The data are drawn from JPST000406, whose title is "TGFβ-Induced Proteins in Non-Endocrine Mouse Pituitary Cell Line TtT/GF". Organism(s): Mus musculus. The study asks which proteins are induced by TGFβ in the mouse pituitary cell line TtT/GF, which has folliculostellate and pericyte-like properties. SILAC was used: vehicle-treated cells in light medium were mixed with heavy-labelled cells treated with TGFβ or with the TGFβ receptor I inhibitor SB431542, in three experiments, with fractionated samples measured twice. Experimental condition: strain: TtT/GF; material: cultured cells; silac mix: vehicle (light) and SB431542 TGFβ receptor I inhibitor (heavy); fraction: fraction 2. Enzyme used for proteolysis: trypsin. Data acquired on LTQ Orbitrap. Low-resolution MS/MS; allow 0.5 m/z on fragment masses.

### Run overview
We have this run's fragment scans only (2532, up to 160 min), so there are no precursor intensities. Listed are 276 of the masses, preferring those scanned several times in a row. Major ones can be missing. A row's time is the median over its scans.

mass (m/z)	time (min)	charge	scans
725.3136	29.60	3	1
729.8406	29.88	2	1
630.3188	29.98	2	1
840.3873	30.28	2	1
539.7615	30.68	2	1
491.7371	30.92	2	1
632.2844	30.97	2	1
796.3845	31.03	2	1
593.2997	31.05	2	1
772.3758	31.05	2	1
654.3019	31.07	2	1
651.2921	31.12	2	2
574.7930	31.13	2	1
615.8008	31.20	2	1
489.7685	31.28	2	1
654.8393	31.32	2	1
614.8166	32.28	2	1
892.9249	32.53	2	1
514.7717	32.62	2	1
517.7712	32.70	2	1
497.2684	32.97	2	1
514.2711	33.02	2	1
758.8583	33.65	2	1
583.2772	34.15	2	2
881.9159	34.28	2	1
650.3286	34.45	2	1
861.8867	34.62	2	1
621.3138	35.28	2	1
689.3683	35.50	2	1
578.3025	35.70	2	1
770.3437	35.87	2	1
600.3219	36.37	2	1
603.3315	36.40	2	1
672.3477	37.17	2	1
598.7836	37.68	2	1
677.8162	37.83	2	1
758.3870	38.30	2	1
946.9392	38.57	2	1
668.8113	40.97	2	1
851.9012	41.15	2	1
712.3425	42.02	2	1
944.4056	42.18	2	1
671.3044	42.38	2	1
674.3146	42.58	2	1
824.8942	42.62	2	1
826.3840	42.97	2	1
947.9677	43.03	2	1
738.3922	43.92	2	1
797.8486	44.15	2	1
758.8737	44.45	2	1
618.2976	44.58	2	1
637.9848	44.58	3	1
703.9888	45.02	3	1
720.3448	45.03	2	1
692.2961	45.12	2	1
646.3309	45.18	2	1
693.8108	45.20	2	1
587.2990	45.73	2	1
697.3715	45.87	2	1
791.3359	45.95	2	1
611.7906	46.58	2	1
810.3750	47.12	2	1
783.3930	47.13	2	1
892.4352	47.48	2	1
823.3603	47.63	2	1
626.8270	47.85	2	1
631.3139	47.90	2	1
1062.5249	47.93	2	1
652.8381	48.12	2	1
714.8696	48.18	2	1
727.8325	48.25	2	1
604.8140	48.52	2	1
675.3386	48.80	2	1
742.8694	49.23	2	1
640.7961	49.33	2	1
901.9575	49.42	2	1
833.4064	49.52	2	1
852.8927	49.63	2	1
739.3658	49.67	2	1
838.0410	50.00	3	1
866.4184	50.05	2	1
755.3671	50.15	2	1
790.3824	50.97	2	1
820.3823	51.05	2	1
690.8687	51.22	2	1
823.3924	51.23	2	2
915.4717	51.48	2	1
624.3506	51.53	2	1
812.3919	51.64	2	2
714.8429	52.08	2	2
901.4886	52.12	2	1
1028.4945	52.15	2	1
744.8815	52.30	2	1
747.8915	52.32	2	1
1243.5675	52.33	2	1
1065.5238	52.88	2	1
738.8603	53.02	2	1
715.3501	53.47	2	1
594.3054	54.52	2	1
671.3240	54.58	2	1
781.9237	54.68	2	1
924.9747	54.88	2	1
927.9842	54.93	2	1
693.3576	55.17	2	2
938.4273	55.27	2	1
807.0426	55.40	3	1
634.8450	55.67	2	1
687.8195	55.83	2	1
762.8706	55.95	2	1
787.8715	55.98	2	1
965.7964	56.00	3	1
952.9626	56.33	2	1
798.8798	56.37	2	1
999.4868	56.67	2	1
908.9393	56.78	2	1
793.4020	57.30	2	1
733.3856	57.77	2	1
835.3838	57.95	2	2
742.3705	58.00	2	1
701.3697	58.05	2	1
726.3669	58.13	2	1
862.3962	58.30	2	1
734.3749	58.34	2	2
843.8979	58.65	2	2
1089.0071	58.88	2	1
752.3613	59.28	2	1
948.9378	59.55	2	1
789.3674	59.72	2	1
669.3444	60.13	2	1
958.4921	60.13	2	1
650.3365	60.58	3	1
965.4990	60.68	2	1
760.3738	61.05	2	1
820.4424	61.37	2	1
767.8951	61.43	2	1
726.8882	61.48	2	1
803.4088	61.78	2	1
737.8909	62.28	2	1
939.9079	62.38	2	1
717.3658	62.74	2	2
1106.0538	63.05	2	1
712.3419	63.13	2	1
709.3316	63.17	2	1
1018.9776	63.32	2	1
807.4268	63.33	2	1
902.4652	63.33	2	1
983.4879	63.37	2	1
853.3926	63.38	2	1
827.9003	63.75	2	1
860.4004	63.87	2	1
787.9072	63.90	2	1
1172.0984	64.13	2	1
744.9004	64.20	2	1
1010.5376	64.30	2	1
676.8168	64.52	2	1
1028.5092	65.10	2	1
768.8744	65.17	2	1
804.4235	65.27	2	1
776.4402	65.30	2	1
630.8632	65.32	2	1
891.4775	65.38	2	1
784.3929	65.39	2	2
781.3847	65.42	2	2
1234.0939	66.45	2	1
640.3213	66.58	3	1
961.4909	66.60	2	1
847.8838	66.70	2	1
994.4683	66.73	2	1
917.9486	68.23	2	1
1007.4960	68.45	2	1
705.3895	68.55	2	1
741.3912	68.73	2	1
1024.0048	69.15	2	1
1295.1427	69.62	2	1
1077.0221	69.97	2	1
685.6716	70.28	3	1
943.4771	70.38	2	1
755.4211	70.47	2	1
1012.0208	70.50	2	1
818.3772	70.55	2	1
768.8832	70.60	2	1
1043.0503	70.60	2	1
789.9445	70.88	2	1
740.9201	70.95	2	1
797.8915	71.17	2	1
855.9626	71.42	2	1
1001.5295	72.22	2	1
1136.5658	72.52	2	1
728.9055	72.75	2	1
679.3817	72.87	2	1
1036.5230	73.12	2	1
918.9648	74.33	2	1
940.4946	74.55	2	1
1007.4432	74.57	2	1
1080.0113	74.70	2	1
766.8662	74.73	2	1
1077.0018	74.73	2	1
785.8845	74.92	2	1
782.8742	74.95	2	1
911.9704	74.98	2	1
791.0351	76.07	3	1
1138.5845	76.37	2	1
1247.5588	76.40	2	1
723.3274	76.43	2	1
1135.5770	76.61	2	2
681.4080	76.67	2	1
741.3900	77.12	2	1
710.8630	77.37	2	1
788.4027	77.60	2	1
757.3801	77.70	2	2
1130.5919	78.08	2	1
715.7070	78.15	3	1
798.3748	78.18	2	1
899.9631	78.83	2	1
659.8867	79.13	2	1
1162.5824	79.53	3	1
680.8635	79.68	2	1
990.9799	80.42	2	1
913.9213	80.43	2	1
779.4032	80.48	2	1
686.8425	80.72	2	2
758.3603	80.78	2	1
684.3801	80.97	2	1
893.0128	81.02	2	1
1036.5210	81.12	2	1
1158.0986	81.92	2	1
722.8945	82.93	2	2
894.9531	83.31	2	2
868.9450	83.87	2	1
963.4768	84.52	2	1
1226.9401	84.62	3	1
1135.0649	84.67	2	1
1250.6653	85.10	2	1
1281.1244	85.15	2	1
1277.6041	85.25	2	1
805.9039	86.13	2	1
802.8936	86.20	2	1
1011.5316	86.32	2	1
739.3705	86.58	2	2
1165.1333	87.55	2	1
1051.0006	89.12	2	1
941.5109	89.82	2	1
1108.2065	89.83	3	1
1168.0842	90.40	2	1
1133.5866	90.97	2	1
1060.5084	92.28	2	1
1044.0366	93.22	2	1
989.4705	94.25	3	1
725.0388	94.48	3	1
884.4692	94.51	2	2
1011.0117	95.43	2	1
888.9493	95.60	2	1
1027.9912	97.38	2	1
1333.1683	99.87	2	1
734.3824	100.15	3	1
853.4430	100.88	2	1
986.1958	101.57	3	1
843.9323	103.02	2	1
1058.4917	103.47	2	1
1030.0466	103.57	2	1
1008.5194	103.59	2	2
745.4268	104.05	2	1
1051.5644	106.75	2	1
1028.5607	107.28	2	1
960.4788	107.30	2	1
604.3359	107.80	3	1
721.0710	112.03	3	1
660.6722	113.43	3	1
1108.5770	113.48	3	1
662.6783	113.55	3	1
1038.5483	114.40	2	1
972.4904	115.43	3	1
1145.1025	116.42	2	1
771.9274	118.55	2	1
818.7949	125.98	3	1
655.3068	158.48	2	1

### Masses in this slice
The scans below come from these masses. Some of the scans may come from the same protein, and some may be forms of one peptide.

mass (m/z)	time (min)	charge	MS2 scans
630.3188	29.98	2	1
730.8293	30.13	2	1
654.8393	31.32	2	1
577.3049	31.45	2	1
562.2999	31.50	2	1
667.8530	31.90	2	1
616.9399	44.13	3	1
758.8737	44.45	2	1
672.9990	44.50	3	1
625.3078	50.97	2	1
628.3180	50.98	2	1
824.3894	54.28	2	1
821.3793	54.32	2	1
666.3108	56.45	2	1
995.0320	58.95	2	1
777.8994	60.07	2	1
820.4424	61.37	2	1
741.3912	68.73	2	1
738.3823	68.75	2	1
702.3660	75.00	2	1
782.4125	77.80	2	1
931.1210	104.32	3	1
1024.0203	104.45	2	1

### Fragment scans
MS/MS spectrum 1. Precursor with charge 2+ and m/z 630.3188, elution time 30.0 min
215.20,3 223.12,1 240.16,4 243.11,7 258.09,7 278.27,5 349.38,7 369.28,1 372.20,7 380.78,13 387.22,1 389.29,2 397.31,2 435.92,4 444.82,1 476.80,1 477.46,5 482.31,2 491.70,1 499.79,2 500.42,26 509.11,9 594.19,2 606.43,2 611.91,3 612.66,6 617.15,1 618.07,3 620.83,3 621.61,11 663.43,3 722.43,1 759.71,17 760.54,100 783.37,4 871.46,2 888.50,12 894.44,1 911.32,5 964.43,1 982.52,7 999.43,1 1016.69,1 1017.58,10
Leading candidate: LEEQPGEQAPR[Label:13C(6)] 99%
From: Hepatoma-derived growth factor-related protein 2 (Hdgfl2, Q3UMU9)
Peak labels:
| m/z | ion |
|---|---|
| 215.20 | a2+ |
| 243.11 | b2+ |
| 278.27 | y2+ |
| 349.38 | y3+ |
| 372.20 | b3+ |
| 380.78 | y7++ |
| 435.92 | y8-H2O++ |
| 477.46 | y4+ |
| 500.42 | b4+ |
| 509.11 | y9++ |
| 606.43 | y5+ |
| 621.61 | precursor-H2O++ |
| 663.43 | y6+ |
| 760.54 | y7+ |
| 783.37 | b7+ |
| 888.50 | y8+ |
| 911.32 | b8+ |
| 982.52 | b9+ |
| 1017.58 | y9+ |

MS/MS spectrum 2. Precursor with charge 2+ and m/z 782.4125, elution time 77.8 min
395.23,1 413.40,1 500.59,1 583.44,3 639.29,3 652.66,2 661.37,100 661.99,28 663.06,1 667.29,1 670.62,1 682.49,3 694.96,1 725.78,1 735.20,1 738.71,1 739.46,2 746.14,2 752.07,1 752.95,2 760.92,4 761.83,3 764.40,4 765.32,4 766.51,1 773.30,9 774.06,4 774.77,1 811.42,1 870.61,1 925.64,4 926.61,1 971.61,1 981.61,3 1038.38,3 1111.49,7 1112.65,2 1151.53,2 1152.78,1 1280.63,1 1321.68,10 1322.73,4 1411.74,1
Leading candidate: LEPIWNEVGLEMK[Label:13C(6)] 99%
From: Protein disulfide-isomerase TMX3 (Tmx3, Q8BXZ1)
Peak labels:
| m/z | ion |
|---|---|
| 583.44 | y5+ |
| 639.29 | b5+ |
| 661.37 | y11++ |
| 682.49 | y6+ |
| 773.30 | precursor-H2O++ |
| 925.64 | y8+ |
| 926.61 | y8+ 13C |
| 981.61 | b8+ |
| 1038.38 | b9+ |
| 1111.49 | y9+ |
| 1112.65 | y9+ 13C |
| 1321.68 | y11+ |
| 1322.73 | y11+ 13C |

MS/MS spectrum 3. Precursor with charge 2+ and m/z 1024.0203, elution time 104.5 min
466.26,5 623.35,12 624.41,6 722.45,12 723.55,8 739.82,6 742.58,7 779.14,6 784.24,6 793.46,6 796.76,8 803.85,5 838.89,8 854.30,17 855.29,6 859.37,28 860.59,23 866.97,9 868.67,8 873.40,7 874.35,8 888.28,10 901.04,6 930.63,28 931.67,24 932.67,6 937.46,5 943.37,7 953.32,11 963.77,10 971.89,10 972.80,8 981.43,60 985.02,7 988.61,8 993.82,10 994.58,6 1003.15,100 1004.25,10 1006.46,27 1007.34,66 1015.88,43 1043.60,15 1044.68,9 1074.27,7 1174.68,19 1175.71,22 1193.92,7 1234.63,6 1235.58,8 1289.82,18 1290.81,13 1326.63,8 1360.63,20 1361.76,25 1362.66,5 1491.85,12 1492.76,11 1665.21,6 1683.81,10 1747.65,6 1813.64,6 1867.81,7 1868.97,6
Leading candidate: LEEALMADMLAHVEELAR[Label:13C(6)] 99%
From: Methyl-CpG-binding domain protein 3 (Mbd3, Q9Z2D8)
Peak labels:
| m/z | ion |
|---|---|
| 623.35 | y5+ |
| 624.41 | y5+ 13C |
| 722.45 | y6+ |
| 859.37 | y7+ |
| 873.40 | b8+ |
| 930.63 | y8+ |
| 1015.88 | precursor-NH3++ |
| 1043.60 | y9+ |
| 1044.68 | y9+ 13C |
| 1174.68 | y10+ |
| 1289.82 | y11+ |
| 1290.81 | y11+ 13C |
| 1360.63 | y12+ |
| 1491.85 | y13+ |
| 1492.76 | y13+ 13C |

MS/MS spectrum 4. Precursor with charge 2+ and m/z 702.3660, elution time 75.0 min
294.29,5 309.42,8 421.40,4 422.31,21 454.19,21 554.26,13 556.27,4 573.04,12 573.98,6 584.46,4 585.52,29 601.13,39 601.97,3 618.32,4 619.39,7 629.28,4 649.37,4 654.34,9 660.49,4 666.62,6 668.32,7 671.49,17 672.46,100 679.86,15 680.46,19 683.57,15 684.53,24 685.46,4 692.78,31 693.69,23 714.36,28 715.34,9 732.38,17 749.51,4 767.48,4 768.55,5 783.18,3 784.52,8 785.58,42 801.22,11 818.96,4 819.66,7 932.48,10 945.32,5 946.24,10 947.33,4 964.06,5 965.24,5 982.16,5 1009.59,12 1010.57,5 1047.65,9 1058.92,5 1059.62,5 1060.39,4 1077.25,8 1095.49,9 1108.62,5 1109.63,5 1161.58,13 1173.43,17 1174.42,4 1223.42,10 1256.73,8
Leading candidate: ELNDFISYLQR[Label:13C(6)] 99%
From: Protein disulfide-isomerase A3 (Pdia3, P27773)
Peak labels:
| m/z | ion |
|---|---|
| 309.42 | y2+ |
| 422.31 | y3+ |
| 454.19 | b4-H2O+ |
| 585.52 | y4+ |
| 601.13 | b5-H2O+ |
| 601.97 | b5-H2O+ 13C |
| 619.39 | b5+ |
| 654.34 | y5-H2O+ |
| 672.46 | y5+ |
| 714.36 | b6-H2O+ |
| 732.38 | b6+ |
| 767.48 | y6-H2O+ |
| 768.55 | y6-NH3+ |
| 785.58 | y6+ |
| 932.48 | y7+ |
| 1047.65 | y8+ |
| 1095.49 | b9+ |
| 1161.58 | y9+ |
| 1223.42 | b10+ |
| 1256.73 | y10-H2O+ |

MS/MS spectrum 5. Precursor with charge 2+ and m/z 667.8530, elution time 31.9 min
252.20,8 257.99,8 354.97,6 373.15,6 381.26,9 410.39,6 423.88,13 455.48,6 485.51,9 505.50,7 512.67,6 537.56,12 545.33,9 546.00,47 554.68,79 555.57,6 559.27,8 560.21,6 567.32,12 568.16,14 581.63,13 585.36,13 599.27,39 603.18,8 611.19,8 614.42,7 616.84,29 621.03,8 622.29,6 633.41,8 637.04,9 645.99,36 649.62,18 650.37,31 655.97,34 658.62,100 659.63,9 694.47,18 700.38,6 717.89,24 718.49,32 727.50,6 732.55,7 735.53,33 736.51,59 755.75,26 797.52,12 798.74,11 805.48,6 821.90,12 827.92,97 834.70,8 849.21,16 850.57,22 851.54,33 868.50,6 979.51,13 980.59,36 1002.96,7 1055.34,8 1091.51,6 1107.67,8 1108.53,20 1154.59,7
Leading candidate: ILQEDPTNTAAR[Label:13C(6)] 99%
From: ER membrane protein complex subunit 2 (Emc2, Q9CRD2)
Peak labels:
| m/z | ion |
|---|---|
| 252.20 | y2+ |
| 554.68 | y10++ |
| 599.27 | b5+ |
| 658.62 | precursor-H2O++ |
| 736.51 | y7+ |
| 797.52 | b7+ |
| 851.54 | y8+ |
| 980.59 | y9+ |
| 1091.51 | y10-NH3+ |
| 1108.53 | y10+ |
| 1154.59 | b11+ |

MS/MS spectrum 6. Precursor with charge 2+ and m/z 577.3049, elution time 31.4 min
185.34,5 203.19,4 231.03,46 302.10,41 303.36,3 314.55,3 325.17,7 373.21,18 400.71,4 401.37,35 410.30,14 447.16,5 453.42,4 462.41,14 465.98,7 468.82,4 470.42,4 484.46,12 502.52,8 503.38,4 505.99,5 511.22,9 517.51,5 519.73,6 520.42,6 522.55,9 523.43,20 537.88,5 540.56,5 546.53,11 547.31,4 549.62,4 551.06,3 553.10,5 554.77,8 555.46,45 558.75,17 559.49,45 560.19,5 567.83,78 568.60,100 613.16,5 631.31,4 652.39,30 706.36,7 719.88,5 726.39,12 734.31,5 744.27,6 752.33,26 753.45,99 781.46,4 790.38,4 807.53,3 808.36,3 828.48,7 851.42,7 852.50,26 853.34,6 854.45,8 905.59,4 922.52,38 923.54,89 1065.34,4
Leading candidate: TEAVTEIQEK[Label:13C(6)] 99%
From: Nucleolar RNA helicase 2 (Ddx21, Q9JIK5)
Peak labels:
| m/z | ion |
|---|---|
| 203.19 | a2+ |
| 231.03 | b2+ |
| 302.10 | b3+ |
| 373.21 | a4+ |
| 401.37 | b4+ |
| 410.30 | y3+ |
| 462.41 | y8++ |
| 484.46 | b5-H2O+ |
| 523.43 | y4+ |
| 568.60 | precursor-H2O++ |
| 631.31 | b6+ |
| 652.39 | y5+ |
| 726.39 | b7-H2O+ |
| 744.27 | b7+ |
| 753.45 | y6+ |
| 852.50 | y7+ |
| 853.34 | y7+ 13C |
| 854.45 | b8-H2O+ |
| 905.59 | y8-H2O+ |
| 923.54 | y8+ |

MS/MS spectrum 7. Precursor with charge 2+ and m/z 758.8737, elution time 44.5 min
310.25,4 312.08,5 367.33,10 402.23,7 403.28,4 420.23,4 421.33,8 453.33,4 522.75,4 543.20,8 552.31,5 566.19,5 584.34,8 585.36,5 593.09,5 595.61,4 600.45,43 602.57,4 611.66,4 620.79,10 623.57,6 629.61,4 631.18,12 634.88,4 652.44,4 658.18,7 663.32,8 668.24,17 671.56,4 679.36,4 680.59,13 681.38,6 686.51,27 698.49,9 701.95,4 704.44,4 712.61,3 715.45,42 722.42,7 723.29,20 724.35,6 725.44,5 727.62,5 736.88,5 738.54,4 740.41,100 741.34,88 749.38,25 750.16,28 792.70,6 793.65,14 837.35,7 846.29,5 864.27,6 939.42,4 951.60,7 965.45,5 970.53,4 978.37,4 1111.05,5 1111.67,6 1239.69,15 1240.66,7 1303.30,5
Leading candidate: YLEC[Carbamidomethyl]SALQQDGVK[Label:13C(6)] 99%
From: Rho-related GTP-binding protein RhoG (Rhog, P84096)
Peak labels:
| m/z | ion |
|---|---|
| 552.31 | y5+ |
| 566.19 | b4+ |
| 620.79 | y11++ |
| 680.59 | y6+ |
| 750.16 | precursor-H2O++ |
| 793.65 | y7+ |
| 837.35 | b7+ |
| 951.60 | y9+ |
| 965.45 | b8+ |
| 1111.67 | y10+ |

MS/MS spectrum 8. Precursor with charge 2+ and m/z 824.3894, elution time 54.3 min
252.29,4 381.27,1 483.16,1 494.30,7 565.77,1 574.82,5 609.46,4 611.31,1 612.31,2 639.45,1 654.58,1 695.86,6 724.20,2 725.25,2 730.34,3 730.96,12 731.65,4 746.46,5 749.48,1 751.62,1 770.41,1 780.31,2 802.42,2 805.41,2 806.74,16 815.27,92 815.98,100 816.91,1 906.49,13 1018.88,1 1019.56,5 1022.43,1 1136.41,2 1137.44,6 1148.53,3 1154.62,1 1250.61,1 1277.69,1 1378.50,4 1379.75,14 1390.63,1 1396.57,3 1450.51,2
Leading candidate: QELEEIC[Carbamidomethyl]HDLEAR[Label:13C(6)] 99%
From: Myosin-9 (Myh9, Q8VDD5)
Peak labels:
| m/z | ion |
|---|---|
| 252.29 | y2+ |
| 381.27 | y3+ |
| 494.30 | y4+ |
| 574.82 | y9++ |
| 609.46 | y5+ |
| 695.86 | y11++ |
| 746.46 | y6+ |
| 815.27 | precursor-H2O++ |
| 906.49 | y7+ |
| 1019.56 | y8+ |
| 1136.41 | b9-H2O+ |
| 1137.44 | b9-NH3+ |
| 1148.53 | y9+ |
| 1378.50 | b11-H2O+ |
| 1379.75 | b11-NH3+ |
| 1396.57 | b11+ |

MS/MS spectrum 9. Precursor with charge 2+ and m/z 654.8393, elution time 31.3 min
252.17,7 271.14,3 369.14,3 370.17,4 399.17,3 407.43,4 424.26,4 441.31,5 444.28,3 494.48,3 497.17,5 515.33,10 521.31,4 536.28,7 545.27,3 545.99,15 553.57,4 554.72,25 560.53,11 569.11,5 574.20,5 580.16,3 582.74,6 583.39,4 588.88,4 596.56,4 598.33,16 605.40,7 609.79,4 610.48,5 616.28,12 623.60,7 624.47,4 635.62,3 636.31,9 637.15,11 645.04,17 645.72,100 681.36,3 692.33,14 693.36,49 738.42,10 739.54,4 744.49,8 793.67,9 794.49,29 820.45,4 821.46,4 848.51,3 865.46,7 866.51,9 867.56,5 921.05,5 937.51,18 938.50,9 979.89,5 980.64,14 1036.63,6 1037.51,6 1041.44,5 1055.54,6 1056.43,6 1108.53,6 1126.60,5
Leading candidate: VTQDATPGSALDK[Label:13C(6)] 99%
From: Hydroxymethylglutaryl-CoA synthase, cytoplasmic (Hmgcs1, Q8JZK9)
Peak labels:
| m/z | ion |
|---|---|
| 444.28 | b4+ |
| 497.17 | b5-H2O+ |
| 515.33 | b5+ |
| 521.31 | y5-H2O+ |
| 545.99 | y11-H2O++ |
| 554.72 | y11++ |
| 598.33 | b6-H2O+ |
| 605.40 | y12++ |
| 616.28 | b6+ |
| 645.72 | precursor-H2O++ |
| 693.36 | y7+ |
| 794.49 | y8+ |
| 848.51 | y9-NH3+ |
| 865.46 | y9+ |
| 980.64 | y10+ |
| 1041.44 | b11+ |
| 1108.53 | y11+ |

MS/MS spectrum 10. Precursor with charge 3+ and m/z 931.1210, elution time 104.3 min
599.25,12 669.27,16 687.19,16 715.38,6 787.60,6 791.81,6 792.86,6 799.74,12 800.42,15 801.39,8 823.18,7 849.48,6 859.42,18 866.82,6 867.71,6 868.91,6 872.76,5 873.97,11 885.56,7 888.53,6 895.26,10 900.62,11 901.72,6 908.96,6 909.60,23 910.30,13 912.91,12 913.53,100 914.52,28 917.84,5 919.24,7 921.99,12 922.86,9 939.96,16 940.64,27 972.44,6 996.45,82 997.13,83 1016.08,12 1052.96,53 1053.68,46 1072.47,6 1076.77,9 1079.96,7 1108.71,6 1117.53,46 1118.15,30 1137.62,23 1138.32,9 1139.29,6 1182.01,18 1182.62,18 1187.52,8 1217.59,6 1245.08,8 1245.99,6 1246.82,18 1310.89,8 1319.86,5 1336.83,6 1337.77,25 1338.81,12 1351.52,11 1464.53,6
Leading candidate: GIEEEEILPGFILC[Carbamidomethyl]DLNNLC[Carbamidomethyl]HSGR[Label:13C(6)] 90%
From: Eukaryotic peptide chain release factor GTP-binding subunit ERF3A (Gspt1, Q8R050)
Peak labels:
| m/z | ion |
|---|---|
| 669.27 | b6-H2O+ |
| 687.19 | b6+ |
| 800.42 | b7+ |
| 801.39 | b7+ 13C |
| 849.48 | y7+ |
| 913.53 | b8+ |
| 914.52 | b8+ 13C |
| 939.96 | y16++ |
| 996.45 | y17++ |
| 1052.96 | y18++ |
| 1076.77 | y9+ or b19-H2O++ |
| 1108.71 | y19-H2O++ |
| 1117.53 | y19++ |
| 1182.01 | y20++ |
| 1246.82 | y21++ |
| 1351.52 | y11+ |
| 1464.53 | y12+ |

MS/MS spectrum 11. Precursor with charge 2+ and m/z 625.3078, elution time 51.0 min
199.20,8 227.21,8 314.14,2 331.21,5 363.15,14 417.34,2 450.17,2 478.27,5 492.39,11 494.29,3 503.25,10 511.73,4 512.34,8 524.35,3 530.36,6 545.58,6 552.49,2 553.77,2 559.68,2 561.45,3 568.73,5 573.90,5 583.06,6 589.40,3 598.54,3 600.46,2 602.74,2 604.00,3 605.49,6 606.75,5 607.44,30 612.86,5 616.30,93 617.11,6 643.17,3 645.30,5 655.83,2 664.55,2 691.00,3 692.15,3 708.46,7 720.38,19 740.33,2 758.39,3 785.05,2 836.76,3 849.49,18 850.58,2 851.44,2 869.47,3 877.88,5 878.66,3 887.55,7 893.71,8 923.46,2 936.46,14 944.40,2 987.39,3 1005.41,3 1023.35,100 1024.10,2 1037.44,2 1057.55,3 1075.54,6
Leading candidate: LLSSEDIEGMR 99%
From: Methionine aminopeptidase 1 (Metap1, Q8BP48)
Peak labels:
| m/z | ion |
|---|---|
| 199.20 | a2+ |
| 227.21 | b2+ |
| 314.14 | b3+ |
| 363.15 | y3+ |
| 492.39 | y4+ |
| 503.25 | y9-H2O++ |
| 512.34 | b5-H2O+ or y9++ |
| 530.36 | b5+ |
| 605.49 | y5+ |
| 616.30 | precursor-H2O++ |
| 645.30 | b6+ |
| 720.38 | y6+ |
| 740.33 | b7-H2O+ |
| 758.39 | b7+ |
| 849.49 | y7+ |
| 850.58 | y7+ 13C |
| 869.47 | b8-H2O+ |
| 887.55 | b8+ |
| 936.46 | y8+ |
| 944.40 | b9+ |
| 1005.41 | y9-H2O+ |
| 1023.35 | y9+ |
| 1057.55 | b10-H2O+ |
| 1075.54 | b10+ |

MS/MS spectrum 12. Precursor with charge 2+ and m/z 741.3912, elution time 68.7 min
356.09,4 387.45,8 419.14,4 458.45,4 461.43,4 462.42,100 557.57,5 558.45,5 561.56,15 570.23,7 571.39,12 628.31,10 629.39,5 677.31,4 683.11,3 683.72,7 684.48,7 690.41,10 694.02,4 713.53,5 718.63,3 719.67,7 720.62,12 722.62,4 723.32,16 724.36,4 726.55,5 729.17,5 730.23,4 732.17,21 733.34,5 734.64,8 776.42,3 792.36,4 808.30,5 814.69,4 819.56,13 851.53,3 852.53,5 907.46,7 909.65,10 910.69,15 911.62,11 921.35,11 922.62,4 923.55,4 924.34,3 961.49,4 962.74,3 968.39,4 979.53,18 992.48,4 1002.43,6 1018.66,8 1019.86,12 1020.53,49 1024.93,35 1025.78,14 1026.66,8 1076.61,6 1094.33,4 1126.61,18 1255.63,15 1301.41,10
Leading candidate: LIEFC[Carbamidomethyl]EEVPALR[Label:13C(6)] 99%
From: Interferon-activable protein 211 (Ifi211, P0DOV1)
Peak labels:
| m/z | ion |
|---|---|
| 356.09 | b3+ |
| 462.42 | y4+ |
| 561.56 | y5+ |
| 628.31 | y10++ |
| 690.41 | y6+ |
| 732.17 | precursor-H2O++ |
| 792.36 | b6+ |
| 819.56 | y7+ |
| 921.35 | b7+ |
| 961.49 | y8-H2O+ |
| 979.53 | y8+ |
| 992.48 | a8+ |
| 1002.43 | b8-H2O+ |
| 1020.53 | b8+ |
| 1126.61 | y9+ |
| 1255.63 | y10+ |

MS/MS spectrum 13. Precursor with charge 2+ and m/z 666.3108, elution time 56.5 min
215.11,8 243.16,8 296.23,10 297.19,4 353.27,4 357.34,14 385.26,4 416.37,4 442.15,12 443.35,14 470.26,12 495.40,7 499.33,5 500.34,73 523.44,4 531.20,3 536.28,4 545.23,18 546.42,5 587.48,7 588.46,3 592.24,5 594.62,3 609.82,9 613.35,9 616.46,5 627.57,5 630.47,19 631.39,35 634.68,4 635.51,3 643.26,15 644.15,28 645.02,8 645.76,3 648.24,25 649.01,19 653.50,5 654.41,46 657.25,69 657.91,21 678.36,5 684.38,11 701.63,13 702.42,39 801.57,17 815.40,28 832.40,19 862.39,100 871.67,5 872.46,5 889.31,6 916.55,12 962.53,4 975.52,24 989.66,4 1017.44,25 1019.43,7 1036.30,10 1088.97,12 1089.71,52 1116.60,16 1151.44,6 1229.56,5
Leading candidate: IENLC[Carbamidomethyl]AMGFDR[Label:13C(6)] 99%
From: Ubiquitin-conjugating enzyme E2 K (Ube2k, P61087)
Peak labels:
| m/z | ion |
|---|---|
| 215.11 | a2+ |
| 243.16 | b2+ |
| 296.23 | y2+ |
| 357.34 | b3+ |
| 443.35 | y3+ |
| 470.26 | b4+ |
| 500.34 | y4+ |
| 545.23 | y9++ |
| 609.82 | y10++ |
| 613.35 | b5-NH3+ or y5-H2O+ |
| 630.47 | b5+ |
| 631.39 | y5+ |
| 657.25 | precursor-H2O++ |
| 684.38 | b6-NH3+ or y6-H2O+ |
| 701.63 | b6+ |
| 702.42 | y6+ |
| 815.40 | b7-NH3+ |
| 832.40 | b7+ |
| 862.39 | y7+ |
| 872.46 | b8-NH3+ |
| 889.31 | b8+ |
| 975.52 | y8+ |
| 1019.43 | b9-NH3+ |
| 1036.30 | b9+ |
| 1089.71 | y9+ |
| 1151.44 | b10+ |

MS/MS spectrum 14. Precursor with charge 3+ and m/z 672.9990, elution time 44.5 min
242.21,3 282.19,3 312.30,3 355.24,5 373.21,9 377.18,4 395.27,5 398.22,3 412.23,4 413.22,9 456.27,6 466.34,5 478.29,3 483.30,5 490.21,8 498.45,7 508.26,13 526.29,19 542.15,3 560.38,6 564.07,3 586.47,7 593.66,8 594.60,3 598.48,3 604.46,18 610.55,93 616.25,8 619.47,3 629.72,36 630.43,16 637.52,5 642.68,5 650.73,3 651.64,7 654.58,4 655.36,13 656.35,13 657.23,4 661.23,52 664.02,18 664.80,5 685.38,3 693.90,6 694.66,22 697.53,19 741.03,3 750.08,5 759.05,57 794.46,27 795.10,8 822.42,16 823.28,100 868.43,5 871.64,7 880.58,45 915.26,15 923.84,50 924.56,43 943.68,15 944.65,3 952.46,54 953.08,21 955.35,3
Leading candidate: LGSDGAEESMETLPK[Label:13C(6)]PSEK[Label:13C(6)] 99%
From: Nucleolar RNA helicase 2 (Ddx21, Q9JIK5)
Peak labels:
| m/z | ion |
|---|---|
| 282.19 | y2+ |
| 355.24 | b4-H2O+ |
| 373.21 | b4+ |
| 412.23 | b5-H2O+ |
| 466.34 | y4+ |
| 483.30 | b6-H2O+ |
| 586.47 | y10++ |
| 604.46 | b12++ |
| 629.72 | y11++ |
| 630.43 | b7+ |
| 661.23 | b13++ |
| 694.66 | y12++ |
| 697.53 | y6+ |
| 759.05 | y13++ |
| 794.46 | y14++ |
| 823.28 | y15++ |
| 868.43 | b17++ |
| 880.58 | y16++ |
| 915.26 | y17-H2O++ |
| 923.84 | y17++ |
| 943.68 | y18-H2O++ |
| 952.46 | y18++ |

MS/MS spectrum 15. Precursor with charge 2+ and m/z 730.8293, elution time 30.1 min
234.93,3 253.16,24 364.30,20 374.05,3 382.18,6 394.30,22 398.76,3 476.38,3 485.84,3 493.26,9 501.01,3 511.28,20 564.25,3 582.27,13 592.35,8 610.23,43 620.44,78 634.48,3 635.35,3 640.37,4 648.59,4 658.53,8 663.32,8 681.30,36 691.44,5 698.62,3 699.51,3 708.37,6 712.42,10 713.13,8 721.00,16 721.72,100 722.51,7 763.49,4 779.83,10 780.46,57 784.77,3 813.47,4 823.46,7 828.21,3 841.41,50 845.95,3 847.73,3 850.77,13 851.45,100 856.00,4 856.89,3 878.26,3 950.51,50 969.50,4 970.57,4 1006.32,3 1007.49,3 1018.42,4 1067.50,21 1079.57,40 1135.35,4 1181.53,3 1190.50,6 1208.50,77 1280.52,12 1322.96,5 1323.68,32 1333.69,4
Leading candidate: HDEEVAC[Carbamidomethyl]PEGGVR[Label:13C(6)] 99%
From: Lysyl oxidase homolog 2 (Loxl2, P58022)
Peak labels:
| m/z | ion |
|---|---|
| 253.16 | b2+ |
| 364.30 | b3-H2O+ |
| 382.18 | b3+ |
| 394.30 | y4+ |
| 493.26 | b4-H2O+ |
| 511.28 | b4+ |
| 582.27 | a5+ |
| 592.35 | b5-H2O+ |
| 610.23 | b5+ |
| 620.44 | y6+ |
| 663.32 | b6-H2O+ |
| 681.30 | b6+ |
| 721.72 | precursor-H2O++ |
| 763.49 | y7-NH3+ |
| 780.46 | y7+ |
| 823.46 | b7-H2O+ |
| 841.41 | b7+ |
| 851.45 | y8+ |
| 950.51 | y9+ |
| 1067.50 | b9+ |
| 1079.57 | y10+ |
| 1181.53 | b11+ |
| 1208.50 | y11+ |
| 1280.52 | b12+ |
| 1323.68 | y12+ |

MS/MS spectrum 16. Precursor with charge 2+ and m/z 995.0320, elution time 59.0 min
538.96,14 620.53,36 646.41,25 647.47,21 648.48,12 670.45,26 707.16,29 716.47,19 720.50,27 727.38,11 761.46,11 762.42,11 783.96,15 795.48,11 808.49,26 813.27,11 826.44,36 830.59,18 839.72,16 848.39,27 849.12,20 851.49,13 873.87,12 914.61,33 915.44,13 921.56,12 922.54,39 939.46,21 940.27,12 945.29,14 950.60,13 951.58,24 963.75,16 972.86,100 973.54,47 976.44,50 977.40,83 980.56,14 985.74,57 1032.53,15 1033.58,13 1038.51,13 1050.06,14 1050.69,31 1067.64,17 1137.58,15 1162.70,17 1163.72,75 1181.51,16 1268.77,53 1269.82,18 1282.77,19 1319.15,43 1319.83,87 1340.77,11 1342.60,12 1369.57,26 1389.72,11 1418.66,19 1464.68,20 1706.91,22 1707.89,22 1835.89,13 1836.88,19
Leading candidate: LEEQAVGVIQNTSPLGAEK[Label:13C(6)] 99%
From: Nesprin-3 (Syne3, Q4FZC9)
Peak labels:
| m/z | ion |
|---|---|
| 620.53 | y6+ |
| 670.45 | b6+ |
| 727.38 | b7+ |
| 808.49 | y8+ or b8-H2O+ |
| 826.44 | b8+ |
| 921.56 | b9-H2O+ |
| 922.54 | y9+ |
| 939.46 | b9+ |
| 940.27 | b9+ 13C |
| 985.74 | precursor-H2O++ |
| 1032.53 | y10-H2O+ |
| 1050.69 | y10+ |
| 1067.64 | b10+ |
| 1163.72 | y11+ |
| 1181.51 | b11+ |
| 1282.77 | b12+ |
| 1319.83 | y13+ |
| 1369.57 | b13+ |
| 1418.66 | y14+ |
| 1836.88 | b18+ |

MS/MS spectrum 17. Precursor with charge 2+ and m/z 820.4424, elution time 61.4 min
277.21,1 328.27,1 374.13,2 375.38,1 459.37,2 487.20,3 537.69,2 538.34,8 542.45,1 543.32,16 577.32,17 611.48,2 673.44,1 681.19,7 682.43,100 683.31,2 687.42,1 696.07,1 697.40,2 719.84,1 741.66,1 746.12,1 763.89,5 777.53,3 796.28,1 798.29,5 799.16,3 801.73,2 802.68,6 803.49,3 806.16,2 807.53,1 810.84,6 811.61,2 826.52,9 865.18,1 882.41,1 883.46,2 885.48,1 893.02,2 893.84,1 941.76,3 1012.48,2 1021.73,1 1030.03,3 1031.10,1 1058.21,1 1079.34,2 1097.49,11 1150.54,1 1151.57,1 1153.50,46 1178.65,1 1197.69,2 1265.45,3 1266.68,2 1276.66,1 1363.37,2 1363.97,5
Leading candidate: IYPLPDDPSVPAPPR[Label:13C(6)] 99%
From: Myoferlin (Myof, Q69ZN7)
Peak labels:
| m/z | ion |
|---|---|
| 487.20 | b4+ |
| 543.32 | y5+ |
| 577.32 | y11++ |
| 681.19 | b6-H2O+ |
| 682.43 | y13++ |
| 763.89 | y14++ |
| 826.52 | y8+ |
| 883.46 | a8+ |
| 1079.34 | b10-H2O+ |
| 1097.49 | b10+ |
| 1153.50 | y11+ |
| 1265.45 | b12+ |

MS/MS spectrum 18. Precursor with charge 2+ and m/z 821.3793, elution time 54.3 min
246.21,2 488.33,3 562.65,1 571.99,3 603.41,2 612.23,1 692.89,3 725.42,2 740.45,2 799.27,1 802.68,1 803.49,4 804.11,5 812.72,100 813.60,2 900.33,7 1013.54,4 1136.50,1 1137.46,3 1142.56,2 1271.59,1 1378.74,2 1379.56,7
Relative to scan 8, this peptide measures about 6.02 Da lighter. Moved by the same mass: scan 8's y2+ to 246.21, y4+ to 488.33, y5+ to 603.41, y6+ to 740.45, y7+ to 900.33.
Leading candidate: QELEEIC[Carbamidomethyl]HDLEAR 99%
From: Myosin-9 (Myh9, Q8VDD5)
Peak labels:
| m/z | ion |
|---|---|
| 246.21 | y2+ |
| 488.33 | y4+ |
| 571.99 | y9++ |
| 603.41 | y5+ |
| 612.23 | b5-NH3+ |
| 692.89 | y11++ |
| 725.42 | b6-NH3+ |
| 740.45 | y6+ |
| 812.72 | precursor-H2O++ |
| 900.33 | y7+ |
| 1013.54 | y8+ |
| 1136.50 | b9-H2O+ |
| 1137.46 | b9-NH3+ |
| 1142.56 | y9+ |
| 1271.59 | y10+ |
| 1378.74 | b11-H2O+ |
| 1379.56 | b11-NH3+ |

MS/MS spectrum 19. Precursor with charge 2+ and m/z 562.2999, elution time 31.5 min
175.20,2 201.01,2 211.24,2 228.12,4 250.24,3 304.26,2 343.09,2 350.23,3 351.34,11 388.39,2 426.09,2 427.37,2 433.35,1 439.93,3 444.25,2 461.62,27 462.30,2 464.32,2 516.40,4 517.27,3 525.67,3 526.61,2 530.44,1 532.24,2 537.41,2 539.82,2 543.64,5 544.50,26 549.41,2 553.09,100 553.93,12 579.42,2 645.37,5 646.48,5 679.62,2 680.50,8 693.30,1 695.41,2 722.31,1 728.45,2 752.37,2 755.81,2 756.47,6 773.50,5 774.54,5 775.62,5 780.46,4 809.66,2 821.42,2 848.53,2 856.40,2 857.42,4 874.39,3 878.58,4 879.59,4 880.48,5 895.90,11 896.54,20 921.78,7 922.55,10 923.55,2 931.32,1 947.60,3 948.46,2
Leading candidate: LNSETDITPK[Label:13C(6)] 99%
From: Myoferlin (Myof, Q69ZN7)
Peak labels:
| m/z | ion |
|---|---|
| 228.12 | b2+ |
| 250.24 | y2+ |
| 351.34 | y3+ |
| 427.37 | b4-NH3+ |
| 553.09 | precursor-H2O++ |
| 680.50 | y6+ |
| 756.47 | b7-NH3+ |
| 773.50 | b7+ |
| 856.40 | b8-H2O+ |
| 857.42 | b8-NH3+ |
| 874.39 | b8+ |
| 878.58 | y8-H2O+ |
| 879.59 | y8-NH3+ |
| 896.54 | y8+ |

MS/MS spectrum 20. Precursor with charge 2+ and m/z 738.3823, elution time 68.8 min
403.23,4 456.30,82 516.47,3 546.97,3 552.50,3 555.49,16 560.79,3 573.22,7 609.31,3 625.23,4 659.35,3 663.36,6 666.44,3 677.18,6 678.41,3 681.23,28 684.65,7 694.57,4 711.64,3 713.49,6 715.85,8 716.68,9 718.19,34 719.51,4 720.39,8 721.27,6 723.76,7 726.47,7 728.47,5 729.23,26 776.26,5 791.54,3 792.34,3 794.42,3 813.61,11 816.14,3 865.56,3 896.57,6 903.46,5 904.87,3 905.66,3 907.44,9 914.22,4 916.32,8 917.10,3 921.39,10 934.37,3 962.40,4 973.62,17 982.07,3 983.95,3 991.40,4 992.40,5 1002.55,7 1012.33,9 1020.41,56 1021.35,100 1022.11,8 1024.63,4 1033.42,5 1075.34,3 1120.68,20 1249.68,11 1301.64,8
Against scan 12, this peptide measures about 6.02 Da lighter. Shared peaks include scan 12's b7+ and b8+. Moved by the same mass: scan 12's y4+ to 456.30, y5+ to 555.49, y6+ to 684.65, y7+ to 813.61, y8+ to 973.62.
Leading candidate: LIEFC[Carbamidomethyl]EEVPALR 99%
From: Interferon-activable protein 211 (Ifi211, P0DOV1)
Peak labels:
| m/z | ion |
|---|---|
| 456.30 | y4+ |
| 555.49 | y5+ |
| 663.36 | b5+ |
| 666.44 | y6-H2O+ |
| 684.65 | y6+ |
| 729.23 | precursor-H2O++ |
| 813.61 | y7+ |
| 903.46 | b7-H2O+ |
| 921.39 | b7+ |
| 973.62 | y8+ |
| 1002.55 | b8-H2O+ |
| 1020.41 | b8+ |
| 1120.68 | y9+ |
| 1249.68 | y10+ |
| 1301.64 | b11+ |

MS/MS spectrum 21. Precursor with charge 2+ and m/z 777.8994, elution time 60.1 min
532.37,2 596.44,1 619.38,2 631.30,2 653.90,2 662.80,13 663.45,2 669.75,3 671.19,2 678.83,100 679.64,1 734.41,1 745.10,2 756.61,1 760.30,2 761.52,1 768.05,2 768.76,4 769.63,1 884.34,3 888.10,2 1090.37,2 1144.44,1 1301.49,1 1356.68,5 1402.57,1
Leading candidate: VVPDFIC[Carbamidomethyl]QGGDITK[Label:13C(6)] 90%
From: E3 SUMO-protein ligase RanBP2 (Ranbp2, Q9ERU9)
Peak labels:
| m/z | ion |
|---|---|
| 669.75 | y12-H2O++ |
| 671.19 | b6+ |
| 678.83 | y12++ |
| 768.76 | precursor-H2O++ |
| 884.34 | y8+ |
| 1301.49 | b12+ |
| 1356.68 | y12+ |
| 1402.57 | b13+ |

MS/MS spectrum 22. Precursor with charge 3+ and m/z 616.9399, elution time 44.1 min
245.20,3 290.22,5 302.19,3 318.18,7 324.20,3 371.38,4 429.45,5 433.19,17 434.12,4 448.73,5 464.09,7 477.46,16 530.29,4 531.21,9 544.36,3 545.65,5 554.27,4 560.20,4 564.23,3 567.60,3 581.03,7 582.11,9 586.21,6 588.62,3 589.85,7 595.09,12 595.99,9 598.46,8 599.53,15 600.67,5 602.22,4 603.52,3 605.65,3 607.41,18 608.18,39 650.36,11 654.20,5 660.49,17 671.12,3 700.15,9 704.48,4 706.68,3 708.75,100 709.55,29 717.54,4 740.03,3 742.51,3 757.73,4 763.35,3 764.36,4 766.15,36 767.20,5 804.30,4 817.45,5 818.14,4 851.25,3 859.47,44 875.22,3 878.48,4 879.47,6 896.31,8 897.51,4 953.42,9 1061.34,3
Leading candidate: MWDPHNDPNAQGDAFK[Label:13C(6)] 99%
From: U1 small nuclear ribonucleoprotein 70 kDa (Snrnp70, Q62376)
Peak labels:
| m/z | ion |
|---|---|
| 290.22 | a2+ |
| 318.18 | b2+ |
| 371.38 | y3+ |
| 433.19 | b3+ |
| 434.12 | b3+ 13C |
| 477.46 | y9++ |
| 530.29 | b4+ |
| 554.27 | b9++ |
| 589.85 | b10++ |
| 660.49 | y12++ |
| 700.15 | y13-H2O++ or y13-NH3++ |
| 708.75 | y13++ |
| 740.03 | b13++ |
| 742.51 | y7+ |
| 763.35 | b6-H2O+ |
| 766.15 | y14++ |
| 859.47 | y15++ |
| 896.31 | b7+ |
| 897.51 | b7+ 13C |
| 953.42 | y9+ |

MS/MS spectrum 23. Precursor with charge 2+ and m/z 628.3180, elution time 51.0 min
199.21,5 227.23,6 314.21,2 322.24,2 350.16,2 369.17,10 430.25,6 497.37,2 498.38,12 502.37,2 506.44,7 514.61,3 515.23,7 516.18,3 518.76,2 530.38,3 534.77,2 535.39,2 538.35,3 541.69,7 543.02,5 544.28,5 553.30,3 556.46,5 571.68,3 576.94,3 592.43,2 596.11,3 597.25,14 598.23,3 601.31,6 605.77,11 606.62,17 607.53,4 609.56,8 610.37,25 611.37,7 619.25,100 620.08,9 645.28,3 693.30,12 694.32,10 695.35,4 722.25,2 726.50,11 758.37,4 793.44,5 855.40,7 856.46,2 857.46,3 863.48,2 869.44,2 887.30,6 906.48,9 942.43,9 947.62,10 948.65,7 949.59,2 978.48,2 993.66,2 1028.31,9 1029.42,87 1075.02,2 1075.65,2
Against scan 11, the neutral mass is about 6.02 Da heavier. Shared peaks include that scan's b2+, b3+, b5+, b6+, b7+ and b8+. Moved by the same mass: scan 11's y3+ to 369.17, y4+ to 498.38, y6+ to 726.50, y7+ to 855.40, y8+ to 942.43.
Leading candidate: LLSSEDIEGMR[Label:13C(6)] 99%
From: Methionine aminopeptidase 1 (Metap1, Q8BP48)
Peak labels:
| m/z | ion |
|---|---|
| 199.21 | a2+ |
| 227.23 | b2+ |
| 314.21 | b3+ |
| 369.17 | y3+ |
| 498.38 | y4+ |
| 515.23 | y9++ |
| 530.38 | b5+ |
| 619.25 | precursor-H2O++ |
| 645.28 | b6+ |
| 726.50 | y6+ |
| 758.37 | b7+ |
| 855.40 | y7+ |
| 856.46 | y7+ 13C |
| 869.44 | b8-H2O+ |
| 887.30 | b8+ |
| 942.43 | y8+ |
| 1029.42 | y9+ |

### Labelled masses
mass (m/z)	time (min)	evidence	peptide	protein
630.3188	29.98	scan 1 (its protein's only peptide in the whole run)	LEEQPGEQAPR[Label:13C(6)]	Hdgfl2 (rests on one peptide)
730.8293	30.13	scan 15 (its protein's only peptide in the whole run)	HDEEVAC[Carbamidomethyl]PEGGVR[Label:13C(6)]	Loxl2 (rests on one peptide)
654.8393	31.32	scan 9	VTQDATPGSALDK[Label:13C(6)]	Hmgcs1
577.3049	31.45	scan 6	TEAVTEIQEK[Label:13C(6)]	Ddx21
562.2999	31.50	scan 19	LNSETDITPK[Label:13C(6)]	Myof
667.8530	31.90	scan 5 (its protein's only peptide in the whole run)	ILQEDPTNTAAR[Label:13C(6)]	Emc2 (rests on one peptide)
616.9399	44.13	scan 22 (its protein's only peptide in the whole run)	MWDPHNDPNAQGDAFK[Label:13C(6)]	Snrnp70 (rests on one peptide)
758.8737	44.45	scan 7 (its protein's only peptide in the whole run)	YLEC[Carbamidomethyl]SALQQDGVK[Label:13C(6)]	Rhog (rests on one peptide)
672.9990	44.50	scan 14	LGSDGAEESMETLPK[Label:13C(6)]PSEK[Label:13C(6)]	Ddx21
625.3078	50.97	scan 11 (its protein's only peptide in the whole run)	LLSSEDIEGMR	Metap1 (rests on one peptide)
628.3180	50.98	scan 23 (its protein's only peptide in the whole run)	LLSSEDIEGMR[Label:13C(6)]	Metap1 (rests on one peptide)
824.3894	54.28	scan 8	QELEEIC[Carbamidomethyl]HDLEAR[Label:13C(6)]	Myh9
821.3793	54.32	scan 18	QELEEIC[Carbamidomethyl]HDLEAR	Myh9
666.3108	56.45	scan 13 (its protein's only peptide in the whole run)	IENLC[Carbamidomethyl]AMGFDR[Label:13C(6)]	Ube2k (rests on one peptide)
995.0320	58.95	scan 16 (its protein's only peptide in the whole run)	LEEQAVGVIQNTSPLGAEK[Label:13C(6)]	Syne3 (rests on one peptide)
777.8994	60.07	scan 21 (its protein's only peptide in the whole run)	VVPDFIC[Carbamidomethyl]QGGDITK[Label:13C(6)]	Ranbp2 (rests on one peptide)
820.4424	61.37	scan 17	IYPLPDDPSVPAPPR[Label:13C(6)]	Myof
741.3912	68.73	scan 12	LIEFC[Carbamidomethyl]EEVPALR[Label:13C(6)]	Ifi211
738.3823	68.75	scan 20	LIEFC[Carbamidomethyl]EEVPALR	Ifi211
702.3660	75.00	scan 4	ELNDFISYLQR[Label:13C(6)]	Pdia3
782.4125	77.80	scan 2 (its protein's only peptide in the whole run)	LEPIWNEVGLEMK[Label:13C(6)]	Tmx3 (rests on one peptide)
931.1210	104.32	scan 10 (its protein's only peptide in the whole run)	GIEEEEILPGFILC[Carbamidomethyl]DLNNLC[Carbamidomethyl]HSGR[Label:13C(6)]	Gspt1 (rests on one peptide)
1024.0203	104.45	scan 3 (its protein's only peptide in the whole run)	LEEALMADMLAHVEELAR[Label:13C(6)]	Mbd3 (rests on one peptide)

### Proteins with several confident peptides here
- Scans 6 and 14: 2 peptides of Nucleolar RNA helicase 2 (Ddx21, Q9JIK5). These scans cover residues 11-29 and 759-768 of its 851 residues.
- Scans 17 and 19: 2 peptides of Myoferlin (Myof, Q69ZN7). These scans cover residues 1225-1234 and 1513-1527 of its 2048 residues.